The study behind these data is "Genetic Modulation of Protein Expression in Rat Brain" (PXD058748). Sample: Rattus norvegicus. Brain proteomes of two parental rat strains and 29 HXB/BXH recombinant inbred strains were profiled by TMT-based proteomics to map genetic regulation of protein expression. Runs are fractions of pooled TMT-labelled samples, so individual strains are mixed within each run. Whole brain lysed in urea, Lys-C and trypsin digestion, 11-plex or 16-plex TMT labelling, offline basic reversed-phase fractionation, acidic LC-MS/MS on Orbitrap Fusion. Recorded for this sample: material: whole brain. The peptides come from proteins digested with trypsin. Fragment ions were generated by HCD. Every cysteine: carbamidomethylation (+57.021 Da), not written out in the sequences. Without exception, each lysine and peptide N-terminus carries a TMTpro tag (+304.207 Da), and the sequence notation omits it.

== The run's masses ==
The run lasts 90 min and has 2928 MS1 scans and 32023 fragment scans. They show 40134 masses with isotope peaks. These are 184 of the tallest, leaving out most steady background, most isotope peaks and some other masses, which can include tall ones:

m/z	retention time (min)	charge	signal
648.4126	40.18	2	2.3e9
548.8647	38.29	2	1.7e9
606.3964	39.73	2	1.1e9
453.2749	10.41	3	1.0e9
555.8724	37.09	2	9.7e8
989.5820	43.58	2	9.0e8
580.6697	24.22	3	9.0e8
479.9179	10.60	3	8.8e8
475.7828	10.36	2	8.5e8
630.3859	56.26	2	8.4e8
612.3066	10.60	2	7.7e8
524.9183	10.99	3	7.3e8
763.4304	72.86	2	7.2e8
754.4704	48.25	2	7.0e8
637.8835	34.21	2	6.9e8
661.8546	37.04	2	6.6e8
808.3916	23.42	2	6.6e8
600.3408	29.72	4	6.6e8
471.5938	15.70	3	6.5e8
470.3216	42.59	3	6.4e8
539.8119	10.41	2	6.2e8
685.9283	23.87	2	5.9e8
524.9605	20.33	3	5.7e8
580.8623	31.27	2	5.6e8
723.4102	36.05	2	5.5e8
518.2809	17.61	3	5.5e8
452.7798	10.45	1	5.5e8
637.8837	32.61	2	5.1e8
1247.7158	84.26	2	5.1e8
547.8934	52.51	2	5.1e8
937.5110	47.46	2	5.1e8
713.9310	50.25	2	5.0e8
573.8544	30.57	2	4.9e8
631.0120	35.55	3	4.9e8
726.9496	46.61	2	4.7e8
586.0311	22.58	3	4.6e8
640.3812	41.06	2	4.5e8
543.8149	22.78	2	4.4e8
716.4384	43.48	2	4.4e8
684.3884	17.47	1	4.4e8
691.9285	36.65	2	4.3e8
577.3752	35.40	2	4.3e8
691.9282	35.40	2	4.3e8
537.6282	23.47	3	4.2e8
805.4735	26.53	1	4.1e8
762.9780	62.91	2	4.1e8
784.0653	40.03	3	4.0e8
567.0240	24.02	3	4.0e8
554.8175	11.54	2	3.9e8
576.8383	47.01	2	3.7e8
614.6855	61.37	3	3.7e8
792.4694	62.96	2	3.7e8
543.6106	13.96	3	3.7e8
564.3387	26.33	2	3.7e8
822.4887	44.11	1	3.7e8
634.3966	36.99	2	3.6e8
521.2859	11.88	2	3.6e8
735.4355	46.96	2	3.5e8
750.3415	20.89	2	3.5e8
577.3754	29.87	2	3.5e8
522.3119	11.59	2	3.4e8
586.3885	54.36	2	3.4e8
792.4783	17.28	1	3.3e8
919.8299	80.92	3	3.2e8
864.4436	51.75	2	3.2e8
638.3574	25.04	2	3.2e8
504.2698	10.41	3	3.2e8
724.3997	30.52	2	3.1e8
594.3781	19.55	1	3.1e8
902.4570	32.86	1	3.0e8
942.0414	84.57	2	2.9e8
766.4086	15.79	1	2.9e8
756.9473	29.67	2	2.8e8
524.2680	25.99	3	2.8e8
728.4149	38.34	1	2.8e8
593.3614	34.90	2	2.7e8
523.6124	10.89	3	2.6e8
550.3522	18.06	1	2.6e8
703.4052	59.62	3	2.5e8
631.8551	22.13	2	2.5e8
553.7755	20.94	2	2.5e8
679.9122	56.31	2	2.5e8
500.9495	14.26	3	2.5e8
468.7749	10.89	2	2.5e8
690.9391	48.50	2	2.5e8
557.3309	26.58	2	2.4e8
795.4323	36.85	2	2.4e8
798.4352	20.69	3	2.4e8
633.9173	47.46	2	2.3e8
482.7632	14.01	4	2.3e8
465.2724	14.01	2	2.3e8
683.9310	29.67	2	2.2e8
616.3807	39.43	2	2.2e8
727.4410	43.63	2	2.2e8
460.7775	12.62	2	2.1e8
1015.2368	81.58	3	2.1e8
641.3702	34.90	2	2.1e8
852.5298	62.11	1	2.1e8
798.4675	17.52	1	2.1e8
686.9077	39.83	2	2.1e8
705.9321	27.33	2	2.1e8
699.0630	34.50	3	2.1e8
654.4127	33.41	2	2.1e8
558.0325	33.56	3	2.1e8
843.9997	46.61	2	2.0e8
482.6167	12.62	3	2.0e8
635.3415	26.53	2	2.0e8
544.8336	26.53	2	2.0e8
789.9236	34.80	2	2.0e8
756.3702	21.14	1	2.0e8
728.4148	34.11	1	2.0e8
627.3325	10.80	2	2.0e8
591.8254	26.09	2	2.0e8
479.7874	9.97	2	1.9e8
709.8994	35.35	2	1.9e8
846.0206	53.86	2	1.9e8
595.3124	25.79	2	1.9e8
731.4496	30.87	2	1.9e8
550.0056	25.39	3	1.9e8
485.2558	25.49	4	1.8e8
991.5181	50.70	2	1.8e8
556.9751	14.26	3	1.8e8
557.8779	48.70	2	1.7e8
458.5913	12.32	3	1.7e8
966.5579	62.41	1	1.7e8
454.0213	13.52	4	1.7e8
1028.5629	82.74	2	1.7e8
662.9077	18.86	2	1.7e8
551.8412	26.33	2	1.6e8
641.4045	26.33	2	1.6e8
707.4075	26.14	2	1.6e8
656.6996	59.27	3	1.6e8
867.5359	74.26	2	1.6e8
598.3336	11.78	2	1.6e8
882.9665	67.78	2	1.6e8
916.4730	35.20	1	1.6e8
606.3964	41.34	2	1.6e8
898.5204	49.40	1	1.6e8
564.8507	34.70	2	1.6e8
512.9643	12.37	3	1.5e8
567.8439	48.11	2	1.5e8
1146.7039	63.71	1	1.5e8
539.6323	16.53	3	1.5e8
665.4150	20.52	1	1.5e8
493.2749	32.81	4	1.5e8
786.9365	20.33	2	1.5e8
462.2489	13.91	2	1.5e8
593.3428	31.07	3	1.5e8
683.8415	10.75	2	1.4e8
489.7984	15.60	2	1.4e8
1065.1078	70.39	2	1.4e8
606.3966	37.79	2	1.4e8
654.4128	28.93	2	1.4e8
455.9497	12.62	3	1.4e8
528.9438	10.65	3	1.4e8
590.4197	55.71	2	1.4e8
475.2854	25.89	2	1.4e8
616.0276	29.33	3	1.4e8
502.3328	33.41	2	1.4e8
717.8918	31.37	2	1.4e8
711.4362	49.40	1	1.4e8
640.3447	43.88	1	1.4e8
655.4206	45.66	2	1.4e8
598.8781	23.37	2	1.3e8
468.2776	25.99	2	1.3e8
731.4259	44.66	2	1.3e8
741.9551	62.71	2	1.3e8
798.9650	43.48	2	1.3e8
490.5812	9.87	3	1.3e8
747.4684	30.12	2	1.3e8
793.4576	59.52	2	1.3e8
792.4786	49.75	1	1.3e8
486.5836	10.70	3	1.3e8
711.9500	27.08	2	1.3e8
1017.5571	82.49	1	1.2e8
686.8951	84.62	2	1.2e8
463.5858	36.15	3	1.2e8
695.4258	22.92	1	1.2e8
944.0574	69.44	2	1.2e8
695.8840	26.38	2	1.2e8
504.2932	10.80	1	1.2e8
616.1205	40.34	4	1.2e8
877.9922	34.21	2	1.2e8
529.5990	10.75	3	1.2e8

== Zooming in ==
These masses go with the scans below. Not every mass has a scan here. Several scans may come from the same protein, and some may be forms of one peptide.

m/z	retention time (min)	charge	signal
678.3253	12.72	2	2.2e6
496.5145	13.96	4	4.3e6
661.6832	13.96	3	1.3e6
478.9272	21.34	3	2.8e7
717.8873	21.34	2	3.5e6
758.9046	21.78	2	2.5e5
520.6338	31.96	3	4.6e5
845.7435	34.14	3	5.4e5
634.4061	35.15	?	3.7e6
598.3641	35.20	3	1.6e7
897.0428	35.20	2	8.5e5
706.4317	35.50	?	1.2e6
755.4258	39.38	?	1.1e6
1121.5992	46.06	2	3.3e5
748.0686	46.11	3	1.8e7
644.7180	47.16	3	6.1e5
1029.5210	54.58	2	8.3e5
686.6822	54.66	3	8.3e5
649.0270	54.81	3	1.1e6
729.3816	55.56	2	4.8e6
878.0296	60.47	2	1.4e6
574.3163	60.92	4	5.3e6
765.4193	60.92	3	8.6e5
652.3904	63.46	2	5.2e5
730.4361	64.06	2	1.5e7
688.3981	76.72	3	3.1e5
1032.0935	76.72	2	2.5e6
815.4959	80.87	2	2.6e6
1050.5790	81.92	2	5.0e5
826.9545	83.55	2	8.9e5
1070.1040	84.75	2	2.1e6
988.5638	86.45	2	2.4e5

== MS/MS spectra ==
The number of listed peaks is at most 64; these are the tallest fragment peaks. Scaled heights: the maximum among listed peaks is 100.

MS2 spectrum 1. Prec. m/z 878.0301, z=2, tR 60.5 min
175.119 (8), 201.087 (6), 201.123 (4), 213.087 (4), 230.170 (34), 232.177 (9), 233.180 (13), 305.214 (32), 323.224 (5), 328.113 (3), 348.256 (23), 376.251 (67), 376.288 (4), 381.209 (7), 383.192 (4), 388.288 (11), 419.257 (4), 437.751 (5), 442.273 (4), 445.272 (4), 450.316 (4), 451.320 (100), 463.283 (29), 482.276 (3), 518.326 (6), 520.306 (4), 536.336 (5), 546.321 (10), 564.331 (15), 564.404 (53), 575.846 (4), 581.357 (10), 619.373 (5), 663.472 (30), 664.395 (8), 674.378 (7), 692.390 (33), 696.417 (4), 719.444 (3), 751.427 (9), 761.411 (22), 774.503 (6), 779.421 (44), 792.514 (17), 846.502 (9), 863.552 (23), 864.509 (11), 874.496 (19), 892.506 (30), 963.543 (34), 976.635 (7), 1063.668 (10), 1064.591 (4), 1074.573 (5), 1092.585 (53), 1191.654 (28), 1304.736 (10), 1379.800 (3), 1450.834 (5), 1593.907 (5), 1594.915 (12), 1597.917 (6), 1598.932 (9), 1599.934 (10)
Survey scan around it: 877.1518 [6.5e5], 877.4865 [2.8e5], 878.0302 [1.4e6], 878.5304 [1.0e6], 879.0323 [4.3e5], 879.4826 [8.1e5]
Annotated peaks:
451.320 y1 +K
564.404 y2 +L
663.472 y3 +V
792.514 y4 +E
863.552 y5 +A
976.635 y6 +L
1063.668 y7 +S
1379.800 y10 +STQ
376.251 b1 +A
463.283 b2 +S
564.331 b3 +T
692.390 b4 +Q
779.421 b5 +S
892.506 b6 +L
963.543 b7 +A
1092.585 b8 +E
1191.654 b9 +V
1304.736 b10 +L
774.503 y4-H2O
445.272 b2-H2O
546.321 b3-H2O
674.378 b4-H2O
761.411 b5-H2O
874.496 b6-H2O
1074.573 b8-H2O
348.256 a1
536.336 a3
664.395 a4
751.427 a5
864.509 a6
1064.591 a8
201.087 int(AE)
201.123 int(SL)
305.214 tag ion
Candidate sequences:
1. ASTQSLAEVLK, probability 99%
From: All-trans-retinol 13,14-reductase (Retsat, Q8VHE9)

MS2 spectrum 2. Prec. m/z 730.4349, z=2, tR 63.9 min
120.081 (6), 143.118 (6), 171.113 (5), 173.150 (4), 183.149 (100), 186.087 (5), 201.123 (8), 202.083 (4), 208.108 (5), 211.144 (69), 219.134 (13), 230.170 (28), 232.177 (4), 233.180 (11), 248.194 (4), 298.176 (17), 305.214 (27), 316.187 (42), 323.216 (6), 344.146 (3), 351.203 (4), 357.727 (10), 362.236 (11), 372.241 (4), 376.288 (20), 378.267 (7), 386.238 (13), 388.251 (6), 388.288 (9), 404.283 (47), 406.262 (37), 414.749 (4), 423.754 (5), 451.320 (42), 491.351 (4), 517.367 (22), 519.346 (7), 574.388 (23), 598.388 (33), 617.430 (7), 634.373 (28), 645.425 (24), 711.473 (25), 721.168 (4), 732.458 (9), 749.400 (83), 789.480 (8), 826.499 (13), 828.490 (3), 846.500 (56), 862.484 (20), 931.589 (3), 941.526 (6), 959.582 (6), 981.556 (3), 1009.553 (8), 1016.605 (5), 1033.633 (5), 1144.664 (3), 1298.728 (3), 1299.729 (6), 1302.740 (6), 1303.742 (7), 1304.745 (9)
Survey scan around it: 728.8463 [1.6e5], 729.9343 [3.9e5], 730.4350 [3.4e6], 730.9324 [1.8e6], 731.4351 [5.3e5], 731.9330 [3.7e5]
Annotated peaks:
451.320 y1 +K
598.388 y2 +F
711.473 y3 +I
826.499 y4 +D
941.526 y5 +D
406.262 b1 +T
519.346 b2 +I
634.373 b3 +D
749.400 b4 +D
862.484 b5 +I
1009.553 b6 +F
378.267 a1
491.351 a2
981.556 a6
344.146 int(IDD)
120.081 immonium F
305.214 tag ion
Candidate sequences:
1. TIDDIFK, probability 99%
From: Inactive phospholipase C-like protein 1 (Plcl1, Q62688)

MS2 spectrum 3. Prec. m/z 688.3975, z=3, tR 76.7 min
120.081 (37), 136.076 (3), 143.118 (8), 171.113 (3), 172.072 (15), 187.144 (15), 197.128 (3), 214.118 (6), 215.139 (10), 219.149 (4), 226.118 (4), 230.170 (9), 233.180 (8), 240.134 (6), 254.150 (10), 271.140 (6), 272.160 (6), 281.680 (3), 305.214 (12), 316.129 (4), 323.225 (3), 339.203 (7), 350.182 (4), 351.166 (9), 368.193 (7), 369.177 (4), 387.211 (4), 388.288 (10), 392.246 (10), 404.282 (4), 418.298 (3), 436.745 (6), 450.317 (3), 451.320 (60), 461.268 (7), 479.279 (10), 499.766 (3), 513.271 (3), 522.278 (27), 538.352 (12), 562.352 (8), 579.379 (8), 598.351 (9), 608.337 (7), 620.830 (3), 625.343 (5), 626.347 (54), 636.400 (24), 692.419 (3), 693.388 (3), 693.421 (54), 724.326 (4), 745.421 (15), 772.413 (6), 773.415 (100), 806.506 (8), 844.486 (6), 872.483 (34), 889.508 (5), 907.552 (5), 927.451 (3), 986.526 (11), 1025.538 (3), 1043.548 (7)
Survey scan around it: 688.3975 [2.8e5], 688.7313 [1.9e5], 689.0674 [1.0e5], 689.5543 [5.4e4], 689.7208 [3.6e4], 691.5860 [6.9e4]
Annotated peaks:
451.320 y1 +K
579.379 y2 +Q
636.400 y3 +G
693.421 y4 +G
806.506 y5 +L
907.552 y6 +T
392.246 b1 +S
479.279 b2 +S
626.347 b3 +F
773.415 b4 +F
872.483 b5 +V
986.526 b6 +N
1043.548 b7 +G
562.352 y2-NH3
281.680 y2-NH3^2
461.268 b2-H2O
608.337 b3-H2O
1025.538 b7-H2O
598.351 a3
745.421 a4
844.486 a5
143.118 int(GL-CO)
171.113 int(GL)
172.072 int(NG)
187.144 int(LT-CO)
197.128 int(LT-H2O)
214.118 int(VN)
215.139 int(LT)
254.150 int(GLT-H2O)
271.140 int(VNG)
272.160 int(GLT)
120.081 immonium F
305.214 tag ion
Candidate sequences:
1. SSFFVNGLTLGGQK, probability 99%
From: Profilin-1 (Pfn1, P62963)

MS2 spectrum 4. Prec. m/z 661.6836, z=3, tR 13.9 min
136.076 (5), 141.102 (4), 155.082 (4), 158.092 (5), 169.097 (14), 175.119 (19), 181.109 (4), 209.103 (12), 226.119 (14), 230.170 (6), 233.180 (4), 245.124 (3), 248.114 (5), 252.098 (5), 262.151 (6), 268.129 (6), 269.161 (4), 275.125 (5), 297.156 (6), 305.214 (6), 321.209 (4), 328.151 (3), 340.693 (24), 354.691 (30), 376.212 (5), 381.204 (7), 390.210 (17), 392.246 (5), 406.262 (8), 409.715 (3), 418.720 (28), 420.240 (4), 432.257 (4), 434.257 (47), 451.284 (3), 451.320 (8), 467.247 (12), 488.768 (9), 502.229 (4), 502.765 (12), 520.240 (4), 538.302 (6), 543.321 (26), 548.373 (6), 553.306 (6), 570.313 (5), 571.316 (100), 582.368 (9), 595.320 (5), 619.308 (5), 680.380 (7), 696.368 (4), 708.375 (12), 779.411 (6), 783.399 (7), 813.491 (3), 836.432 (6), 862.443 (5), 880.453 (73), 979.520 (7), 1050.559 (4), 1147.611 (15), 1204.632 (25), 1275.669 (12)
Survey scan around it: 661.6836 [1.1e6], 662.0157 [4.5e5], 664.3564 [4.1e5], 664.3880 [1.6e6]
Annotated peaks:
175.119 y1 +R
262.151 y2 +S
432.257 y4 +AV
595.320 y5 +Y
696.368 y6 +T
783.399 y7 +S
880.453 y8 +P
979.520 y9 +V
1050.559 y10 +A
1147.611 y11 +P
1204.632 y12 +G
1275.669 y13 +A
434.257 b1 +E
571.316 b2 +H
708.375 b3 +H
354.691 b3^2
779.411 b4 +A
390.210 b4^2
836.432 b5 +G
418.720 b5^2
467.247 b6^2 +P
502.765 b7^2 +A
158.092 y1-NH3
245.124 y2-NH3
862.443 y8-H2O
553.306 b2-H2O
381.204 b4-H2O^2
409.715 b5-H2O^2
406.262 a1
543.321 a2
680.380 a3
141.102 int(PA-CO)
155.082 int(GP)
169.097 int(PA)
181.109 int(HA-CO)
209.103 int(HA)
226.119 int(AGP)
275.125 int(HH)
297.156 int(AGPA)
520.240 int(PSTYA)
619.308 int(PSTYAV)
136.076 immonium Y
305.214 tag ion
Candidate sequences:
1. EHHAGPAVPSTYAVSR, probability 99%
From: F-box protein 41 (Fbxo41, A0A0G2K9A9)

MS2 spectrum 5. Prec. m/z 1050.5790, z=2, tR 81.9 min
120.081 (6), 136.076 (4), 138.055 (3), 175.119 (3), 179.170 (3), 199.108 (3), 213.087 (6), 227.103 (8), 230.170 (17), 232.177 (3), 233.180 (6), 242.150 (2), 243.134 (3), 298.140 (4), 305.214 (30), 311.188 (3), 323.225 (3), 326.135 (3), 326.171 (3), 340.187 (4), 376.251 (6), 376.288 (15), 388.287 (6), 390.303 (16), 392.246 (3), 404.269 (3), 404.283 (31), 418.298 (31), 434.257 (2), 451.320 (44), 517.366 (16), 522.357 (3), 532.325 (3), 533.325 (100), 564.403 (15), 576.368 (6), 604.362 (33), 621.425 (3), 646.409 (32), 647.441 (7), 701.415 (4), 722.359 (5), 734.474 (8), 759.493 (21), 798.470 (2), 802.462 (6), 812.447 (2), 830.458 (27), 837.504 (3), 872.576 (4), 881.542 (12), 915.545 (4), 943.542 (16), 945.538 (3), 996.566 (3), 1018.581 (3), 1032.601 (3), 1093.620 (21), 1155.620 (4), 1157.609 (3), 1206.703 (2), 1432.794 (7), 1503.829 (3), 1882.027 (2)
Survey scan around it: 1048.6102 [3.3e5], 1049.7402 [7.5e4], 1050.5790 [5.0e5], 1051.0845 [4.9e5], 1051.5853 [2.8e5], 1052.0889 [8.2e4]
Annotated peaks:
451.320 y1 +K
564.403 y2 +L
798.470 y4 +SM(ox)
945.538 y5 +F
1157.609 y7 +PD
418.298 b1 +L
533.325 b2 +D
604.362 b3 +A
701.415 b4 +P
830.458 b5 +E
943.542 b6 +L
1155.620 b8 +PD
647.441 y3-CH4SO
734.474 y4-CH4SO
881.542 y5-CH4SO
996.566 y6-CH4SO
1093.620 y7-CH4SO
1206.703 y8-CH4SO
1432.794 y10-CH4SO
1503.829 y11-CH4SO
812.447 b5-H2O
390.303 a1
576.368 a3
802.462 a5
915.545 a6
1018.581 precursor-CH4SO^2
199.108 int(PE-CO)
213.087 int(PD)
227.103 int(PE)
243.134 int(EL)
298.140 int(APE)
326.171 int(LPD)
340.187 int(PEL)
120.081 immonium F
305.214 tag ion
Candidate sequences:
1. LDAPELPDFSM(ox)LK, probability 99%
From: Vacuolar protein sorting-associated protein 33B (Vps33b, Q63616)

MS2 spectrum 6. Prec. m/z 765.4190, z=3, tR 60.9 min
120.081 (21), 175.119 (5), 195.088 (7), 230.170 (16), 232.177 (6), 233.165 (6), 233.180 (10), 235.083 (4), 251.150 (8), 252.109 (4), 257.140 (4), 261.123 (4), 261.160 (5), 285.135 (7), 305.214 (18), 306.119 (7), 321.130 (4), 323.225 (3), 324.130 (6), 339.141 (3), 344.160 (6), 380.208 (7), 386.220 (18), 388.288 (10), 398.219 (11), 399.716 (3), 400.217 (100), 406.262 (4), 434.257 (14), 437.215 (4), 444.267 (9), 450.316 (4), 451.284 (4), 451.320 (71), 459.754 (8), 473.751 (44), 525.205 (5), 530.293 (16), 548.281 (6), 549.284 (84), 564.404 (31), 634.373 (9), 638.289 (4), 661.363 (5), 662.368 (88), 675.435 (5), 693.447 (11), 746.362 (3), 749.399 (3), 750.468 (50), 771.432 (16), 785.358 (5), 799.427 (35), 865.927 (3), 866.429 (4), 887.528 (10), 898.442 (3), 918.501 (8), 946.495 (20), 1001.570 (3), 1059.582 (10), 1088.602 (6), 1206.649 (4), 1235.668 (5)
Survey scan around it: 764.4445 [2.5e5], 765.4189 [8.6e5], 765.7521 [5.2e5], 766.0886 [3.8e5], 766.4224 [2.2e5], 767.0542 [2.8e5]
Annotated peaks:
451.320 y1 +K
564.404 y2 +I
693.447 y3 +E
750.468 y4 +G
887.528 y5 +H
444.267 y5^2
1001.570 y6 +N
1088.602 y7 +S
1235.668 y8 +F
434.257 b1 +E
549.284 b2 +D
662.368 b3 +L
799.427 b4 +H
400.217 b4^2
946.495 b5 +F
473.751 b5^2
1059.582 b6 +L
530.293 b6^2
1206.649 b7 +F
865.927 b12^2
675.435 y3-H2O
406.262 a1
634.373 a3
771.432 a4
918.501 a5
195.088 int(HG)
233.165 int(FL-CO)
251.150 int(LH)
252.109 int(NH)
257.140 int(HF-CO)
261.160 int(FL)
285.135 int(HF)
306.119 int(HGE-H2O)
321.130 int(SNH-H2O)
324.130 int(HGE)
339.141 int(SNH)
398.219 int(LHF)
437.215 int(HGEI)
120.081 immonium F
305.214 tag ion
866.429 b12^2 13C
Candidate sequences:
1. EDLHFLFSNHGEIK, probability 99%
From: a variant or close relative of Lupus La protein homolog (Ssb, P38656)

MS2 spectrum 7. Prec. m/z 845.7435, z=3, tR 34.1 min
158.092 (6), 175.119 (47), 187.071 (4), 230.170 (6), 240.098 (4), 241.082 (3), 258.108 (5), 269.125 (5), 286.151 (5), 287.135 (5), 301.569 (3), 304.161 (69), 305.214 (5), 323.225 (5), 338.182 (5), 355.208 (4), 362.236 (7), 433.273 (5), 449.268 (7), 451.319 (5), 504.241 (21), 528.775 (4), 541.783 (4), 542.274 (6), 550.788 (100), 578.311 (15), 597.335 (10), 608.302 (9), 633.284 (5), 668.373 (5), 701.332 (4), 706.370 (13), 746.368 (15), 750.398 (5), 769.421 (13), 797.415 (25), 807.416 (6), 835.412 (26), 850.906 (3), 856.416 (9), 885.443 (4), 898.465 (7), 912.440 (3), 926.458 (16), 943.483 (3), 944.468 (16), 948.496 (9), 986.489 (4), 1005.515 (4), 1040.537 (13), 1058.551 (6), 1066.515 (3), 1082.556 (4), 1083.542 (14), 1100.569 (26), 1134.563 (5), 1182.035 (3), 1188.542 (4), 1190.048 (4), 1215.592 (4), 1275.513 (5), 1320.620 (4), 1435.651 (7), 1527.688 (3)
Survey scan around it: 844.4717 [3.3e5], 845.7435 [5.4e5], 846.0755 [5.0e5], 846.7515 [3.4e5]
Annotated peaks:
175.119 y1 +R
304.161 y2 +E
504.241 y4 +AE
633.284 y5 +E
746.368 y6 +L
1100.569 y9 +PTR
550.788 y9^2
1215.592 y10 +D
608.302 y10^2
701.332 y12^2 +AD
850.906 y15^2 +LGE
362.236 b1 +G
449.268 b2 +S
578.311 b3 +E
706.370 b4 +Q
835.412 b5 +E
948.496 b6 +L
1005.515 b7 +G
1134.563 b8 +E
1320.620 b10 +AD
1435.651 b11 +D
158.092 y1-NH3
286.151 y2-H2O
287.135 y2-NH3
885.443 y7-NH3
986.489 y8-NH3
1082.556 y9-H2O
1083.542 y9-NH3
541.783 y9-H2O^2
542.274 y9-NH3^2
807.416 a5
187.071 int(GE)
240.098 int(EQ-H2O)
258.108 int(EQ)
355.208 int(PTR)
597.335 int(PTRLE)
668.373 int(PTRLEA)
305.214 tag ion
Candidate sequences:
1. GSEQELGEADDPTRLEAEER, probability 99%
From: Capping protein inhibiting regulator of actin dynamics (Cracd, A0ABK0LCY4)

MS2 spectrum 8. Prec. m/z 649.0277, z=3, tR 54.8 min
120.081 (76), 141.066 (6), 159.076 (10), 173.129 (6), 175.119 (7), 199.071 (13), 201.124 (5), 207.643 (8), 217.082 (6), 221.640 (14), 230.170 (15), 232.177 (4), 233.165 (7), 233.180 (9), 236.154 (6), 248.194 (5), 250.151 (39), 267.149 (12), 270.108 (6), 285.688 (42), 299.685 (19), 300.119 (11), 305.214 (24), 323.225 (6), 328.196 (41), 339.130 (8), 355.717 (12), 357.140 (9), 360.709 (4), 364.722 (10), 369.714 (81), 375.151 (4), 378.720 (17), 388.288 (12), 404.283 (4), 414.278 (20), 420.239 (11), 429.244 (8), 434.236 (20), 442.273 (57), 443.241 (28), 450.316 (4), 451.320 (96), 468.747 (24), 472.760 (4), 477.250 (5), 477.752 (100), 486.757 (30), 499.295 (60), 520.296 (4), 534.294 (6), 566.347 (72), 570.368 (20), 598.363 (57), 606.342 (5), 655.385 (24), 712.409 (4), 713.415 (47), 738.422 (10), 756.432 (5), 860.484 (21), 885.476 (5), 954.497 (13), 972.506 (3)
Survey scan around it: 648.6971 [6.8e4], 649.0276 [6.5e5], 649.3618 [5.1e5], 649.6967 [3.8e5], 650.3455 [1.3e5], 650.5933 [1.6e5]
Annotated peaks:
451.320 y1 +K
566.347 y2 +D
713.415 y3 +F
860.484 y4 +F
442.273 b1 +H
221.640 b1^2
499.295 b2 +G
250.151 b2^2
598.363 b3 +V
299.685 b3^2
655.385 b4 +G
328.196 b4^2
756.432 b5 +T
378.720 b5^2
885.476 b6 +E
443.241 b6^2
972.506 b7 +S
486.757 b7^2
738.422 b5-H2O
369.714 b5-H2O^2
434.236 b6-H2O^2
954.497 b7-H2O
477.752 b7-H2O^2
534.294 b8-H2O^2
414.278 a1
570.368 a3
141.066 int(GT-H2O)
159.076 int(GT)
173.129 int(SL-CO)
199.071 int(ES-H2O)
201.124 int(SL)
217.082 int(ES)
375.151 int(GTES)
120.081 immonium F
305.214 tag ion
Candidate sequences:
1. HGVGTESLFFDK, probability 99%
From: Paired amphipathic helix protein Sin3a (Sin3a, D3ZBP2)

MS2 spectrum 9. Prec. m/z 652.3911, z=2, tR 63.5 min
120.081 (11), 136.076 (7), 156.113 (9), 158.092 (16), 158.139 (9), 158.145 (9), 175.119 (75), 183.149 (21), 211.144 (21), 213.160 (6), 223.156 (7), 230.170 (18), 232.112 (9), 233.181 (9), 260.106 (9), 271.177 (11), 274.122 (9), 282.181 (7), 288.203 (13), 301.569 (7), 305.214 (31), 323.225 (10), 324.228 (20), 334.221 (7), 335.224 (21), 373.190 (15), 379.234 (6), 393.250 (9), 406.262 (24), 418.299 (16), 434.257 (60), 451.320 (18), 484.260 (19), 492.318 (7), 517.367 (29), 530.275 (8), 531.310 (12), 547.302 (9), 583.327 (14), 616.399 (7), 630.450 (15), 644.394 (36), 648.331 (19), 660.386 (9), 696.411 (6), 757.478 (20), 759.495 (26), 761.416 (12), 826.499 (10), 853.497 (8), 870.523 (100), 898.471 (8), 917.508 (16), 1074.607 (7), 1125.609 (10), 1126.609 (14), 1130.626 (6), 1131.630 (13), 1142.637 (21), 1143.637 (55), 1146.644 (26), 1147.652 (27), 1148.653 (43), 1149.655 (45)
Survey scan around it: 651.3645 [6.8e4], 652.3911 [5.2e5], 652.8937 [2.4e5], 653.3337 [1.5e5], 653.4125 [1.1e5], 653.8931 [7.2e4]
Annotated peaks:
175.119 y1 +R
288.203 y2 +L
547.302 y4 +CV
660.386 y5 +L
870.523 y7 +PI
434.257 b1 +E
531.310 b2 +P
644.394 b3 +I
757.478 b4 +L
917.508 b5 +C
158.092 y1-NH3
271.177 y2-NH3
530.275 y4-NH3
853.497 y7-NH3
406.262 a1
616.399 a3
324.228 int(PIL)
373.190 int(LCV)
484.260 int(PILC)
583.327 int(PILCV)
696.411 int(PILCVL)
305.214 tag ion
Candidate sequences:
1. EPILCVLR, probability 99%
From: Methyltransferase-like 26 (Mettl26, Q497C3)

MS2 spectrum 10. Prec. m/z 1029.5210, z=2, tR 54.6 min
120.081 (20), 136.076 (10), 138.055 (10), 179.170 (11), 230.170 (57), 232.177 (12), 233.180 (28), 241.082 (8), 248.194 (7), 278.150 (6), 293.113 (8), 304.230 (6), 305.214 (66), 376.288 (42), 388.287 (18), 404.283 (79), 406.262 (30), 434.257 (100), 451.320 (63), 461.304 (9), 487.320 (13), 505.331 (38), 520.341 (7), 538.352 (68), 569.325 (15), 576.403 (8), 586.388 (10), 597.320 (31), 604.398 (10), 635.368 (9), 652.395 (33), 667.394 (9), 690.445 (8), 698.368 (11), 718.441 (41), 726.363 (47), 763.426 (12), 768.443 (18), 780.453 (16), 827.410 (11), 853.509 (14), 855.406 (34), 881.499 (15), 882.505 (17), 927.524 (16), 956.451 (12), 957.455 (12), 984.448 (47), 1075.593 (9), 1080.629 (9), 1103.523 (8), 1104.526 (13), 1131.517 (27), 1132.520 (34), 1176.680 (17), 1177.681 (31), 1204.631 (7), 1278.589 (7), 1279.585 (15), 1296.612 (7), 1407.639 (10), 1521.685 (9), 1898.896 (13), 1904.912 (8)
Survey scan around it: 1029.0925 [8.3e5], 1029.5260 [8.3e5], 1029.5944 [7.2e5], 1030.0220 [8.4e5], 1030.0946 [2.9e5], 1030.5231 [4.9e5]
Annotated peaks:
451.320 y1 +K
538.352 y2 +S
652.395 y3 +N
780.453 y4 +Q
927.524 y5 +F
434.257 b1 +E
597.320 b2 +Y
726.363 b3 +E
855.406 b4 +E
984.448 b5 +E
1131.517 b6 +F
1278.589 b7 +F
520.341 y2-H2O
635.368 y3-NH3
763.426 y4-NH3
406.262 a1
569.325 a2
698.368 a3
827.410 a4
956.451 a5
1103.523 a6
293.113 int(YE)
120.081 immonium F
136.076 immonium Y
305.214 tag ion
957.455 a5 13C
1132.520 b6 13C
Candidate sequences:
1. EYEEEFFQNSK, probability 99%
From: Dynamin-like GTPase OPA1, mitochondrial (Opa1, Q2TA68)

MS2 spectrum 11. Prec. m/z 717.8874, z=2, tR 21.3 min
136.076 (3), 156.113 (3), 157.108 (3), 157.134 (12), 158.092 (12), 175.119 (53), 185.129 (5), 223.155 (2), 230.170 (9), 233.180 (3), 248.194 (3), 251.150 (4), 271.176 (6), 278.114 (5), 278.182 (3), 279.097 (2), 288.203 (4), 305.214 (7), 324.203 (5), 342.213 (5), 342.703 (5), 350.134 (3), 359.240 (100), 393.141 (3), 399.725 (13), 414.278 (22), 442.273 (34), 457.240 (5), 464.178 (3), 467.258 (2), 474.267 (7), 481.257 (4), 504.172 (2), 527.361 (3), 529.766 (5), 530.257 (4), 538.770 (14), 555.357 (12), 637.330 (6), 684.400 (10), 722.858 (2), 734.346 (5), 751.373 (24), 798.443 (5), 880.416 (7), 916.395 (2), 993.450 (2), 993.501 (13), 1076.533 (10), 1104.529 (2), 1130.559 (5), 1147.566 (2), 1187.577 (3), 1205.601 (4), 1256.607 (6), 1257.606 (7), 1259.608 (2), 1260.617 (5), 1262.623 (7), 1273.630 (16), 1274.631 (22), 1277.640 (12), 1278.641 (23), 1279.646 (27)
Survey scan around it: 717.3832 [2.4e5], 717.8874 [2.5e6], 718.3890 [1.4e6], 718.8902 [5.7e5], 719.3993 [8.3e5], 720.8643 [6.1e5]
Annotated peaks:
175.119 y1 +R
288.203 y2 +I
359.240 y3 +A
474.267 y4 +D
637.330 y5 +Y
751.373 y6 +N
880.416 y7 +E
993.501 y8 +L
442.273 b1 +H
555.357 b2 +L
684.400 b3 +E
798.443 b4 +N
399.725 b4^2
481.257 b5^2 +Y
1076.533 b6 +D
538.770 b6^2
1147.566 b7 +A
157.108 y1-H2O
158.092 y1-NH3
271.176 y2-NH3
342.213 y3-NH3
457.240 y4-NH3
734.346 y6-NH3
529.766 b6-H2O^2
530.257 b6-NH3^2
414.278 a1
527.361 a2
157.134 int(AI-CO)
185.129 int(AI)
278.114 int(NY)
279.097 int(YD)
350.134 int(YDA)
393.141 int(NYD)
464.178 int(NYDA)
136.076 immonium Y
305.214 tag ion
Candidate sequences:
1. HLENYDAIR, probability 99%
From: Ubiquitin carboxyl-terminal hydrolase isozyme L3 (Uchl3, Q91Y78)

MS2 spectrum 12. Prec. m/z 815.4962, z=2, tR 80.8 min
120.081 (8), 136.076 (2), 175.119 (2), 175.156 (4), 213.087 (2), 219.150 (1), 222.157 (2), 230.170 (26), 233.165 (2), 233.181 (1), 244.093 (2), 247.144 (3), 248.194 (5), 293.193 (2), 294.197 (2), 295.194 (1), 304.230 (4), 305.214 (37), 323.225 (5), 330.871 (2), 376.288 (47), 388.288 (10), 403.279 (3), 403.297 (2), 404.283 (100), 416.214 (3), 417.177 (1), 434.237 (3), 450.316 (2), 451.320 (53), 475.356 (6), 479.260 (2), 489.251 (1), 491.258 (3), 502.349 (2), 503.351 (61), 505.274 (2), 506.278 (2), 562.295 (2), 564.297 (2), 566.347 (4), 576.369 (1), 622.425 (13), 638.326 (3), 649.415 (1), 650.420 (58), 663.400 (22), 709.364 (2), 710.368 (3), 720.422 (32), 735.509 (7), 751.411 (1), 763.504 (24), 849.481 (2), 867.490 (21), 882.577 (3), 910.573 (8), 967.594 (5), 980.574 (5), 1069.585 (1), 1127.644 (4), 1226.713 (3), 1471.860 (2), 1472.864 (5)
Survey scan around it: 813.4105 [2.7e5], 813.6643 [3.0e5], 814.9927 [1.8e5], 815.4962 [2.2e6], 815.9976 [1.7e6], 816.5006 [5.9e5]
Annotated peaks:
451.320 y1 +K
566.347 y2 +D
663.400 y3 +P
720.422 y4 +G
867.490 y5 +F
980.574 y6 +I
1127.644 y7 +F
1226.713 y8 +V
404.283 b1 +V
503.351 b2 +V
650.420 b3 +F
763.504 b4 +I
910.573 b5 +F
967.594 b6 +G
849.481 y5-H2O
376.288 a1
475.356 a2
622.425 a3
735.509 a4
882.577 a5
213.087 int(PD)
219.150 int(VF-CO)
247.144 int(VF)
417.177 int(FGPD)
120.081 immonium F
305.214 tag ion
Candidate sequences:
1. VVFIFGPDK, probability 99%
From: Peroxiredoxin-6 (Prdx6, O35244)

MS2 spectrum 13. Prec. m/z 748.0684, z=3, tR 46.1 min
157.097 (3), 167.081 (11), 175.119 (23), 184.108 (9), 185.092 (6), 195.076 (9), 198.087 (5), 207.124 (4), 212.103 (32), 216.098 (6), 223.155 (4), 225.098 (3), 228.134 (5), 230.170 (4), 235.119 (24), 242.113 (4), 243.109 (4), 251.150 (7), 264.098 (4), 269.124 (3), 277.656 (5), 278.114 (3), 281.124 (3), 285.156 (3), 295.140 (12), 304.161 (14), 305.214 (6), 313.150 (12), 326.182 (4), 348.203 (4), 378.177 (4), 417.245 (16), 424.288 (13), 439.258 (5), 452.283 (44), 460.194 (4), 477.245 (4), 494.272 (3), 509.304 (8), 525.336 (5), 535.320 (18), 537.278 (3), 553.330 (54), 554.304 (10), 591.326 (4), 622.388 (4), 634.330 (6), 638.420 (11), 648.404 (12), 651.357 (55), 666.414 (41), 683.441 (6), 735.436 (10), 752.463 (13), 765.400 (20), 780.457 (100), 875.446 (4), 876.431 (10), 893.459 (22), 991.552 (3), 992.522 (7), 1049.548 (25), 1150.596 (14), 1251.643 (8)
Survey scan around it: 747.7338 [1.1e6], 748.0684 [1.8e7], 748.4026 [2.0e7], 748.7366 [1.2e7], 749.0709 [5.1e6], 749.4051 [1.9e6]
Annotated peaks:
175.119 y1 +R
304.161 y2 +E
417.245 y3 +I
554.304 y4 +H
277.656 y4^2
651.357 y5 +P
326.182 y5^2
765.400 y6 +N
893.459 y7 +Q
992.522 y8 +V
1049.548 y9 +G
1150.596 y10 +T
1251.643 y11 +T
452.283 b1 +F
553.330 b2 +T
666.414 b3 +L
780.457 b4 +N
991.552 b6 +PN
537.278 y4-NH3
634.330 y5-NH3
875.446 y7-H2O
876.431 y7-NH3
535.320 b2-H2O
648.404 b3-H2O
424.288 a1
525.336 a2
638.420 a3
752.463 a4
157.097 int(GV)
184.108 int(NP-CO)
198.087 int(NT-H2O)
207.124 int(PH-CO)
212.103 int(NP)
216.098 int(NT)
223.155 int(HI-CO)
228.134 int(LN)
235.119 int(PH)
243.109 int(QN)
251.150 int(HI)
285.156 int(GVQ)
295.140 int(PNT-H2O)
313.150 int(PNT)
348.203 int(PHI)
477.245 int(PHIE)
305.214 tag ion
Candidate sequences:
1. FTLNPNTTGVQNPHIER, probability 99%
From: mitogen-activated protein kinase kinase (Map2k4, A0A8I5ZS39)

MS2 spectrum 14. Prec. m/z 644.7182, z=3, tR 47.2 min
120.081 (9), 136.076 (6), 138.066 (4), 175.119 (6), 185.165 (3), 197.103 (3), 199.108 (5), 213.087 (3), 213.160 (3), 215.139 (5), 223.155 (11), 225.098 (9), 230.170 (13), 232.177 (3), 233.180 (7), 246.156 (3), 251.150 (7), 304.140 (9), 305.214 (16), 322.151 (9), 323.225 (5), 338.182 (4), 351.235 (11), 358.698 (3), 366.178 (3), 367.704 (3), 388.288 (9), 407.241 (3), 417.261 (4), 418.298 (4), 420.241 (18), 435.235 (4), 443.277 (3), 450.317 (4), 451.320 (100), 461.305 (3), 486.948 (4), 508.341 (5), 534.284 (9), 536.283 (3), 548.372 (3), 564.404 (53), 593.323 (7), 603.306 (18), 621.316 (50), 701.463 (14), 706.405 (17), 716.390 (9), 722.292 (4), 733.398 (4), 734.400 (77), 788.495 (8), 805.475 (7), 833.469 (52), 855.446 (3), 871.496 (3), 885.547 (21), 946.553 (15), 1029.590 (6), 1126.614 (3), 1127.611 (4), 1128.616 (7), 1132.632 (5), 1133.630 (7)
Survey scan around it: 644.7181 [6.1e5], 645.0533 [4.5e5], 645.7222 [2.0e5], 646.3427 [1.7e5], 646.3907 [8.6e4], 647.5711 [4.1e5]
Annotated peaks:
451.320 y1 +K
564.404 y2 +I
701.463 y3 +H
351.235 y3^2
788.495 y4 +S
885.547 y5 +P
443.277 y5^2
420.241 b1 +D
534.284 b2 +N
621.316 b3 +S
734.400 b4 +L
833.469 b5 +V
946.553 b6 +L
603.306 b3-H2O
716.390 b4-H2O
1029.590 b7-H2O
593.323 a3
706.405 a4
805.475 a5
185.165 int(LV-CO)
197.103 int(SH-CO)
199.108 int(TP)
213.160 int(LV)
215.139 int(LT)
223.155 int(HI-CO)
225.098 int(SH)
251.150 int(HI)
304.140 int(PSH-H2O)
322.151 int(PSH)
338.182 int(SHI)
435.235 int(PSHI)
305.214 tag ion
Candidate sequences:
1. DNSLVLTPSHIK, probability 99%
From: Cyclin-dependent kinase 7 (Cdk7, P51952)

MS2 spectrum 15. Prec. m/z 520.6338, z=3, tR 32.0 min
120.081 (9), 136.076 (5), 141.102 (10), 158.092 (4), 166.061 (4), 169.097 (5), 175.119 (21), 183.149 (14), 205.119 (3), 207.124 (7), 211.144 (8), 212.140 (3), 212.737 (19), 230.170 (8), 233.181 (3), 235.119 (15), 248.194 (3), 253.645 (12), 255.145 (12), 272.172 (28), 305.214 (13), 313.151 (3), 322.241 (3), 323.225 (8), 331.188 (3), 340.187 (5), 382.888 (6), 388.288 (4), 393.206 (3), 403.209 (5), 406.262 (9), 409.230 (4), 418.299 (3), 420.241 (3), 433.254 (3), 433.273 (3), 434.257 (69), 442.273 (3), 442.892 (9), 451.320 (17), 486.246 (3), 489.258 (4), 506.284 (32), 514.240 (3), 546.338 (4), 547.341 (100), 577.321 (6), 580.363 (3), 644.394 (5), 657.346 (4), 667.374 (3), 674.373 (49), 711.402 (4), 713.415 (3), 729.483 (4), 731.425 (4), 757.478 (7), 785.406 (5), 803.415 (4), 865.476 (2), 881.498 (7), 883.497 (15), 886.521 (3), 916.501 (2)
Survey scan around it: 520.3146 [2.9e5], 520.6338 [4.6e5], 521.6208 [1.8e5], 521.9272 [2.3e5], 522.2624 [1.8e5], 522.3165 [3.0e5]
Annotated peaks:
175.119 y1 +R
272.172 y2 +P
409.230 y3 +H
205.119 y3^2
506.284 y4 +P
253.645 y4^2
577.321 y5 +A
674.373 y6 +P
803.415 y7 +E
916.501 y8 +I
434.257 b1 +E
547.341 b2 +I
644.394 b3 +P
757.478 b4 +I
886.521 b5 +E
158.092 y1-NH3
255.145 y2-NH3
489.258 y4-NH3
657.346 y6-NH3
785.406 y7-H2O
393.206 y7-H2O^2
406.262 a1
729.483 a4
141.102 int(PA-CO)
169.097 int(PA)
183.149 int(IP-CO)
207.124 int(PH-CO)
211.144 int(IP)
235.119 int(PH)
340.187 int(PIE)
403.209 int(PAPH)
305.214 tag ion
Candidate sequences:
1. EIPIEPAPHPR, probability 99%
From: E3 ubiquitin-protein ligase Midline-1 (Mid1, P82458)

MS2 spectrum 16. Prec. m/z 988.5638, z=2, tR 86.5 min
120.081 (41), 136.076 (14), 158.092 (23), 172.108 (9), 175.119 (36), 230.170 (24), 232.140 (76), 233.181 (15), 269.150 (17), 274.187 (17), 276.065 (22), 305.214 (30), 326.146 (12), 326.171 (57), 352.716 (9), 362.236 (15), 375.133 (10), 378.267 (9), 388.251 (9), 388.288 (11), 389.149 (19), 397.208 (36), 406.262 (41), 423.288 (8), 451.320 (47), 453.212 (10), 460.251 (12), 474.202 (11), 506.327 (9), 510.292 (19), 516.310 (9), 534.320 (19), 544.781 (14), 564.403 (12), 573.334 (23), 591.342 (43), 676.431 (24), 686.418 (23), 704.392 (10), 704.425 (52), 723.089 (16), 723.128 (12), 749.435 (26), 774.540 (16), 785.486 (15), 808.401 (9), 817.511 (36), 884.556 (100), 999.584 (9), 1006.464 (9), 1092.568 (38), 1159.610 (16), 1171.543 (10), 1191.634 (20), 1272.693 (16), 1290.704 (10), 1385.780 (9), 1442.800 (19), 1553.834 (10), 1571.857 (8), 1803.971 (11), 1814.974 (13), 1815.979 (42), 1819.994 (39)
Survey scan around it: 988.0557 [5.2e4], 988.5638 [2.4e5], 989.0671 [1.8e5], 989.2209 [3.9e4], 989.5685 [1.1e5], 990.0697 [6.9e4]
Annotated peaks:
175.119 y1 +R
232.140 y2 +G
460.251 y4 +VE
573.334 y5 +L
686.418 y6 +I
785.486 y7 +V
884.556 y8 +V
999.584 y9 +D
1159.610 y10 +C
1272.693 y11 +L
1385.780 y12 +L
1442.800 y13 +G
406.262 b1 +T
534.320 b2 +Q
591.342 b3 +G
704.425 b4 +L
817.511 b5 +L
1092.568 b7 +CD
1191.634 b8 +V
1290.704 b9 +V
158.092 y1-NH3
1553.834 y14-NH3
516.310 b2-H2O
378.267 a1
506.327 a2
676.431 a4
276.065 int(CD)
375.133 int(CDV)
389.149 int(LCD)
474.202 int(CDVV)
305.214 tag ion
Candidate sequences:
1. TQGLLCDVVILVEGR, probability 99%
From: Zinc finger and BTB domain-containing protein 7A (Zbtb7a, Q9QZ48)

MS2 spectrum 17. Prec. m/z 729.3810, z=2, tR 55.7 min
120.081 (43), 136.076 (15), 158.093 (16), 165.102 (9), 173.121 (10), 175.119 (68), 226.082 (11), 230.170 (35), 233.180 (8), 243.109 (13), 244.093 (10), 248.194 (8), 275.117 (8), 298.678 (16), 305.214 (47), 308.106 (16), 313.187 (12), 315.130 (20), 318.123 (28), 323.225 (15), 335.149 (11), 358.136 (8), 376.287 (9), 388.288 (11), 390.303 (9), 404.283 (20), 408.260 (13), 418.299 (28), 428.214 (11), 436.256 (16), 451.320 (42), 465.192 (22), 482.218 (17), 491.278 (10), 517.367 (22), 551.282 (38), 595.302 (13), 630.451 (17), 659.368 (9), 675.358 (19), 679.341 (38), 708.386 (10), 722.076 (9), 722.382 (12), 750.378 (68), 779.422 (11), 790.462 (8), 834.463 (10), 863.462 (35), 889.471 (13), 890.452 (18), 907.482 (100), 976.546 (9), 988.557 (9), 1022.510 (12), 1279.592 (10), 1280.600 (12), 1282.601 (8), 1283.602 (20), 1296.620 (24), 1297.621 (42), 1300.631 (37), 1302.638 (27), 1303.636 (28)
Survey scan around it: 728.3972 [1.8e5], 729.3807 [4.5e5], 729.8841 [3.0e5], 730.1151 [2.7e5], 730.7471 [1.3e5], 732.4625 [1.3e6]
Annotated peaks:
175.119 y1 +R
335.149 y2 +C
482.218 y3 +F
595.302 y4 +I
708.386 y5 +I
779.422 y6 +A
907.482 y7 +Q
1022.510 y8 +D
436.256 b1 +M
551.282 b2 +D
679.341 b3 +Q
750.378 b4 +A
863.462 b5 +I
976.546 b6 +I
158.093 y1-NH3
318.123 y2-NH3
465.192 y3-NH3
890.452 y7-NH3
408.260 a1
722.382 a4
244.093 int(DQ)
308.106 int(FC)
313.187 int(QAI)
315.130 int(DQA)
428.214 int(DQAI)
120.081 immonium F
305.214 tag ion
Candidate sequences:
1. MDQAIIFCR, probability 99%
From: ATP-dependent RNA helicase DDX1 (Ddx1, Q641Y8)

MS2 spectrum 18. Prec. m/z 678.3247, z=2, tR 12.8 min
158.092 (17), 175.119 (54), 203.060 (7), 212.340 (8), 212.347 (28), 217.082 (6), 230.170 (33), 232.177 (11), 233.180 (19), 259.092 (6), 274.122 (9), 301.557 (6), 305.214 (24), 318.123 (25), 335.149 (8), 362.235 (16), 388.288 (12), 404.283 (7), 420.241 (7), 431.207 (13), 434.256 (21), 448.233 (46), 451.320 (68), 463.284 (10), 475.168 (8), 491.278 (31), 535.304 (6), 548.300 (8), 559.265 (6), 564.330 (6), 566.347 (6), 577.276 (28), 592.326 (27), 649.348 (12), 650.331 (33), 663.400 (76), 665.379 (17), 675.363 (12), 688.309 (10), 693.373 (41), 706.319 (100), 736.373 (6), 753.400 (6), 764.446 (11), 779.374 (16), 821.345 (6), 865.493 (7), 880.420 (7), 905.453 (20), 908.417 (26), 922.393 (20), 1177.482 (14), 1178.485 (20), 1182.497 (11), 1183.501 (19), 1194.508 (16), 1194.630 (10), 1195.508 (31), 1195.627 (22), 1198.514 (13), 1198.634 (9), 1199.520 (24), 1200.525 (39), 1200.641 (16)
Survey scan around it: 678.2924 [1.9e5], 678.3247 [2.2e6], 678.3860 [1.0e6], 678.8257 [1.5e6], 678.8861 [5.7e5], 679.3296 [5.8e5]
Annotated peaks:
175.119 y1 +R
335.149 y2 +C
448.233 y3 +L
577.276 y4 +E
706.319 y5 +E
821.345 y6 +D
922.393 y7 +T
434.256 b1 +E
535.304 b2 +T
650.331 b3 +D
779.374 b4 +E
908.417 b5 +E
158.092 y1-NH3
318.123 y2-NH3
431.207 y3-NH3
559.265 y4-H2O
688.309 y5-H2O
880.420 a5
475.168 int(TDEE)
305.214 tag ion
Candidate sequences:
1. ETDEELCR, probability 99%
From: Na(+)/H(+) exchange regulatory cofactor NHE-RF2 (Nherf2, Q920G2)

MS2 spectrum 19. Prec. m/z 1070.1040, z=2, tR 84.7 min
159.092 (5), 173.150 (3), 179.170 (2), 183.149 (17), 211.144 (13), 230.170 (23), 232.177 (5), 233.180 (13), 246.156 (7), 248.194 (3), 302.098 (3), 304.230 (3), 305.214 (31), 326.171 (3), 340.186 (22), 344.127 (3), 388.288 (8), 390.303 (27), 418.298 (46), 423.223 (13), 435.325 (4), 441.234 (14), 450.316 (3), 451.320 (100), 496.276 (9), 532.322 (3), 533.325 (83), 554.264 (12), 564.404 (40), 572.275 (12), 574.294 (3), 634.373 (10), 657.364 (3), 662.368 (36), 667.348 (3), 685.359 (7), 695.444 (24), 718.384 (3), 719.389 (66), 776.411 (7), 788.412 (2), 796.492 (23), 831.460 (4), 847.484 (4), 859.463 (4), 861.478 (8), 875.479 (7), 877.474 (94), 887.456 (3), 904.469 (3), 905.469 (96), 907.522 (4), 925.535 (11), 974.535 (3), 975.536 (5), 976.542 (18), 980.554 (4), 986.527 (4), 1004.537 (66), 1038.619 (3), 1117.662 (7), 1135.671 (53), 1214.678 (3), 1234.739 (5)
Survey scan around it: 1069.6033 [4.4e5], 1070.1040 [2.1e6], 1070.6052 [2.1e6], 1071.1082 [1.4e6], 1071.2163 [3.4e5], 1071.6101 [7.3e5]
Annotated peaks:
451.320 y1 +K
564.404 y2 +I
695.444 y3 +M
796.492 y4 +T
925.535 y5 +E
1038.619 y6 +L
1135.671 y7 +P
1234.739 y8 +V
418.298 b1 +L
533.325 b2 +D
662.368 b3 +E
719.389 b4 +G
905.469 b5 +W
1004.537 b6 +V
1214.678 b8 +PL
907.522 y5-H2O
1117.662 y7-H2O
887.456 b5-H2O
986.527 b6-H2O
390.303 a1
634.373 a3
877.474 a5
976.542 a6
183.149 int(PL-CO)
211.144 int(PL)
302.098 int(DEG)
340.186 int(PLE)
441.234 int(PLET)
572.275 int(PLETM)
685.359 int(PLETMI)
159.092 immonium W
305.214 tag ion
Candidate sequences:
1. LDEGWVPLETMIK, probability 99%
From: Lupus La protein homolog (Ssb, P38656)

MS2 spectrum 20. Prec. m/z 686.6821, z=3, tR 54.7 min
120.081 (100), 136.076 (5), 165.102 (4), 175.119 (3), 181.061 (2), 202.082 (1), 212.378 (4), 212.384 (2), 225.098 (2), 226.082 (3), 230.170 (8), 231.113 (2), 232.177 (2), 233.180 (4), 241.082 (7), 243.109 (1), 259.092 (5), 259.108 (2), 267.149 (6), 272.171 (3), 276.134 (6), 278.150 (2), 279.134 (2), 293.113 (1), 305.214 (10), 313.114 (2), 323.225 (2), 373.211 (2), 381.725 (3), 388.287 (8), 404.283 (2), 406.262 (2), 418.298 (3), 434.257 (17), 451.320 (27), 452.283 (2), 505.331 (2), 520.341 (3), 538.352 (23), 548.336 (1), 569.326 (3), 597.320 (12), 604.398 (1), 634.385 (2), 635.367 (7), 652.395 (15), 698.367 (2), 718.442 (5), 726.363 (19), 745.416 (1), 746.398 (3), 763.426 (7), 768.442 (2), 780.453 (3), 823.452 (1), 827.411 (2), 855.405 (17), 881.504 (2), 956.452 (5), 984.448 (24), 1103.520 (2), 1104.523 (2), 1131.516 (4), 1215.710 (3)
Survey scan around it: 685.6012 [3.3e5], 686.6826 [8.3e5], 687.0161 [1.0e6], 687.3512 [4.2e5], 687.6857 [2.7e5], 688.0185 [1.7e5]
Same neutral mass as scan 10, in a different charge state and at about the same time. Shared peaks include scan 10's b3, b4, b5, b6, y1, y2, y3 and y4.
Annotated peaks:
451.320 y1 +K
538.352 y2 +S
652.395 y3 +N
780.453 y4 +Q
434.257 b1 +E
597.320 b2 +Y
726.363 b3 +E
855.405 b4 +E
984.448 b5 +E
1131.516 b6 +F
520.341 y2-H2O
634.385 y3-H2O
635.367 y3-NH3
763.426 y4-NH3
381.725 y4-H2O^2
406.262 a1
569.326 a2
698.367 a3
827.411 a4
956.452 a5
1103.520 a6
202.082 int(NS)
241.082 int(EE-H2O)
243.109 int(QN)
259.092 int(EE)
276.134 int(FQ)
293.113 int(YE)
120.081 immonium F
136.076 immonium Y
305.214 tag ion
1104.523 a6 13C
Candidate sequences:
1. EYEEEFFQNSK, probability 99%
From: Dynamin-like GTPase OPA1, mitochondrial (Opa1, Q2TA68)

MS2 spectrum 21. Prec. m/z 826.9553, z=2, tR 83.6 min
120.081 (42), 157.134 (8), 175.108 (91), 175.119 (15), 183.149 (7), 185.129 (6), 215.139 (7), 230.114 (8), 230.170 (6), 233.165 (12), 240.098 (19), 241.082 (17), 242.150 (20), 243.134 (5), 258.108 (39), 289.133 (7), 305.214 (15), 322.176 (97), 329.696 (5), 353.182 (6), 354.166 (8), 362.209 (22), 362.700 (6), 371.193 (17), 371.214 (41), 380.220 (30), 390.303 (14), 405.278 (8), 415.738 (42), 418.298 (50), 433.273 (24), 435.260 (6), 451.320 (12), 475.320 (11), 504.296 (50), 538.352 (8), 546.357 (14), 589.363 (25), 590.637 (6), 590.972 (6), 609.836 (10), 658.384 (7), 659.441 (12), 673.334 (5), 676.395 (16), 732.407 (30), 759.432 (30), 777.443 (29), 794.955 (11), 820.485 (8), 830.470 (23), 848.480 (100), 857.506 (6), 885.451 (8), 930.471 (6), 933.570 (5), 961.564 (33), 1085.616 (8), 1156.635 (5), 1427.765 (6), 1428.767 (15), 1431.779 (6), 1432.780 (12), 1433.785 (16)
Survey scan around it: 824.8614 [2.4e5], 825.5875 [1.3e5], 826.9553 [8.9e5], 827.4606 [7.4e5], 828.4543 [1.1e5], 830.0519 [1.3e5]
Annotated peaks:
175.119 y1 +R
504.296 y4 +VVM
732.407 y6 +LD
433.273 b1 +Q
546.357 b2 +L
659.441 b3 +L
289.133 y2-NH3
930.471 y8-CH4SO
1156.635 y10-CH4SO
857.506 b5-CH4SO
1085.616 b7-CH4SO
405.278 a1
794.955 precursor-CH4SO^2
305.214 tag ion
Candidate sequences:
1. QLLM(ox)DLDVVMR, probability 90%
From: mitogen-activated protein kinase kinase (Map2k4, A0A8I5ZS39)

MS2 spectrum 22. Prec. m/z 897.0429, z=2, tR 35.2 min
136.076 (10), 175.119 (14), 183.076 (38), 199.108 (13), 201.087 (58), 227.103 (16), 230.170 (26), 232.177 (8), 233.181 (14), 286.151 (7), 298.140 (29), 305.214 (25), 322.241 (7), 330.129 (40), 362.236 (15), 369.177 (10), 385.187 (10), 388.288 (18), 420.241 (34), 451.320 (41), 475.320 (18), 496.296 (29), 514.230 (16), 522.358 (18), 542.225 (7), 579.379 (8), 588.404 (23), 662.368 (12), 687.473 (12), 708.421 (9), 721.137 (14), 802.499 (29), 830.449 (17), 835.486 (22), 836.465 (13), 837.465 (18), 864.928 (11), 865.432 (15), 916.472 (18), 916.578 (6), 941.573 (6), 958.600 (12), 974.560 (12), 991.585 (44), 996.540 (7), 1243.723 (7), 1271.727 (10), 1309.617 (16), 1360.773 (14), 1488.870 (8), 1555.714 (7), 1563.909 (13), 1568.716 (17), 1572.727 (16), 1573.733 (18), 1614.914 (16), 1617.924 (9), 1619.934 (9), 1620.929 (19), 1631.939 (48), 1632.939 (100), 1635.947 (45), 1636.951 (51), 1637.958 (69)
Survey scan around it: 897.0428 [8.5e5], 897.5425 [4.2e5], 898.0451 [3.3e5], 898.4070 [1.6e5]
Annotated peaks:
451.320 y1 +K
522.358 y2 +A
835.486 y5 +PSE
991.585 y6 +R
496.296 y6^2
362.236 b1 +G
475.320 b2 +L
588.404 b3 +L
687.473 b4 +V
802.499 b5 +D
958.600 b6 +R
1271.727 b9 +PSE
974.560 y6-NH3
941.573 b6-NH3
305.214 tag ion
Candidate sequences:
1. GLLVDRPSEAK, probability 99%
From: Apoptotic chromatin condensation inducer in the nucleus (Acin1, E9PST5)

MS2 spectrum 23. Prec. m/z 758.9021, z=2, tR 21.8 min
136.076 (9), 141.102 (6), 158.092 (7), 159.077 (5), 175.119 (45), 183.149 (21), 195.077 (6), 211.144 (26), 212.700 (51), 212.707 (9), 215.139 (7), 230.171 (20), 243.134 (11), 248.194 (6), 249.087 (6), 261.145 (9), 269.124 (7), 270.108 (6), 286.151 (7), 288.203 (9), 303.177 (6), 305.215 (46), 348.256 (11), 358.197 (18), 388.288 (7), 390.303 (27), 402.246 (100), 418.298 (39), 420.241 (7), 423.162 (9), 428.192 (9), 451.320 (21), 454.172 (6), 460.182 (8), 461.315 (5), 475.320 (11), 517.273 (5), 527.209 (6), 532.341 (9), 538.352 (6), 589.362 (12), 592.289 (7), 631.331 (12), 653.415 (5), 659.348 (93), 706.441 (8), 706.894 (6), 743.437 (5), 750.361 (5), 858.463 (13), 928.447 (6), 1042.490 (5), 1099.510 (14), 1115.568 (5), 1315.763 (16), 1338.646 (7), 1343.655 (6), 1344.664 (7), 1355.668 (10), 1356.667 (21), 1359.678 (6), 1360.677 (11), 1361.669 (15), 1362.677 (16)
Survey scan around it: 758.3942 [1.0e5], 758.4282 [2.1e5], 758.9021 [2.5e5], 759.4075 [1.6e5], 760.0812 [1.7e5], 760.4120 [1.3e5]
Annotated peaks:
175.119 y1 +R
303.177 y2 +Q
402.246 y3 +V
517.273 y4 +D
659.348 y6 +AA
928.447 y9 +PGD
1042.490 y11 +GG
1099.510 y12 +G
418.298 b1 +I
475.320 b2 +G
532.341 b3 +G
589.362 b4 +G
743.437 b6 +PG
858.463 b7 +D
1115.568 b10 +AAD
158.092 y1-NH3
286.151 y2-NH3
390.303 a1
269.124 int(GGGP)
270.108 int(PGD)
527.209 int(PGDAAD)
305.215 tag ion
Candidate sequences:
1. IGGGPGDAADVQR, probability 99%
From: Ribosomal protein S6 kinase (Rps6kb2, A6HYU9)

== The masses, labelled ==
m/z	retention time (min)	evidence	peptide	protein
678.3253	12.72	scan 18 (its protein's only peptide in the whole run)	ETDEELCR	Nherf2 (rests on one peptide)
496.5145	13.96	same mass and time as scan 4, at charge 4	EHHAGPAVPSTYAVSR	Fbxo41
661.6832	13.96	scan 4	EHHAGPAVPSTYAVSR	Fbxo41
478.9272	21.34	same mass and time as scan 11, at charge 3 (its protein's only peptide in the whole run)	HLENYDAIR	Uchl3 (rests on one peptide)
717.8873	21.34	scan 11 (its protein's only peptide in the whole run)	HLENYDAIR	Uchl3 (rests on one peptide)
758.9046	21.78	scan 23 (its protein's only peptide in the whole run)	IGGGPGDAADVQR	Rps6kb2 (rests on one peptide)
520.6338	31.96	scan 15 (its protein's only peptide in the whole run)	EIPIEPAPHPR	Mid1 (rests on one peptide)
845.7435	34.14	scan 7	GSEQELGEADDPTRLEAEER	Cracd
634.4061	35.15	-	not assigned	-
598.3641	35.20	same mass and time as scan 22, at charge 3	GLLVDRPSEAK	Acin1
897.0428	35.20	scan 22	GLLVDRPSEAK	Acin1
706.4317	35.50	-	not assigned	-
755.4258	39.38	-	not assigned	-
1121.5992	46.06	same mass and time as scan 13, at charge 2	FTLNPNTTGVQNPHIER	Map2k4
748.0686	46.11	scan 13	FTLNPNTTGVQNPHIER	Map2k4
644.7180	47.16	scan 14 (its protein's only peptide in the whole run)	DNSLVLTPSHIK	Cdk7 (rests on one peptide)
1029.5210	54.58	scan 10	EYEEEFFQNSK	Opa1
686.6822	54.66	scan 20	EYEEEFFQNSK	Opa1
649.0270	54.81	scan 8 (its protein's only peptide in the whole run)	HGVGTESLFFDK	Sin3a (rests on one peptide)
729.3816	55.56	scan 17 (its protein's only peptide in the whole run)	MDQAIIFCR	Ddx1 (rests on one peptide)
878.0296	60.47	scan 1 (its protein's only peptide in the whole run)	ASTQSLAEVLK	Retsat (rests on one peptide)
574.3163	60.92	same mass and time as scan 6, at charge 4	EDLHFLFSNHGEIK	a variant or close relative of Ssb
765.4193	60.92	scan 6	EDLHFLFSNHGEIK	a variant or close relative of Ssb
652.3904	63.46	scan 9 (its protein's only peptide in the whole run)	EPILCVLR	Mettl26 (rests on one peptide)
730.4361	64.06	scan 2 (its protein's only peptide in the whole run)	TIDDIFK	Plcl1 (rests on one peptide)
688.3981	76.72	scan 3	SSFFVNGLTLGGQK	Pfn1
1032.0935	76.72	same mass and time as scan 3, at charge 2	SSFFVNGLTLGGQK	Pfn1
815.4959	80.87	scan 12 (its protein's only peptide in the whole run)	VVFIFGPDK	Prdx6 (rests on one peptide)
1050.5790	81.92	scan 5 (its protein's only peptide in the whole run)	LDAPELPDFSM(ox)LK	Vps33b (rests on one peptide)
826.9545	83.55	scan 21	QLLM(ox)DLDVVMR	Map2k4
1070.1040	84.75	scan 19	LDEGWVPLETMIK	Ssb
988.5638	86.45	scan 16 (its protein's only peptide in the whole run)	TQGLLCDVVILVEGR	Zbtb7a (rests on one peptide)

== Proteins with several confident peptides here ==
- Scans 6 and 19: 2 peptides of Lupus La protein homolog (Ssb, P38656) or of its close relatives.
- Scans 13 and 21: 2 peptides of mitogen-activated protein kinase kinase (Map2k4, A0A8I5ZS39). These scans cover residues 57-73 and 167-177 of its 422 residues.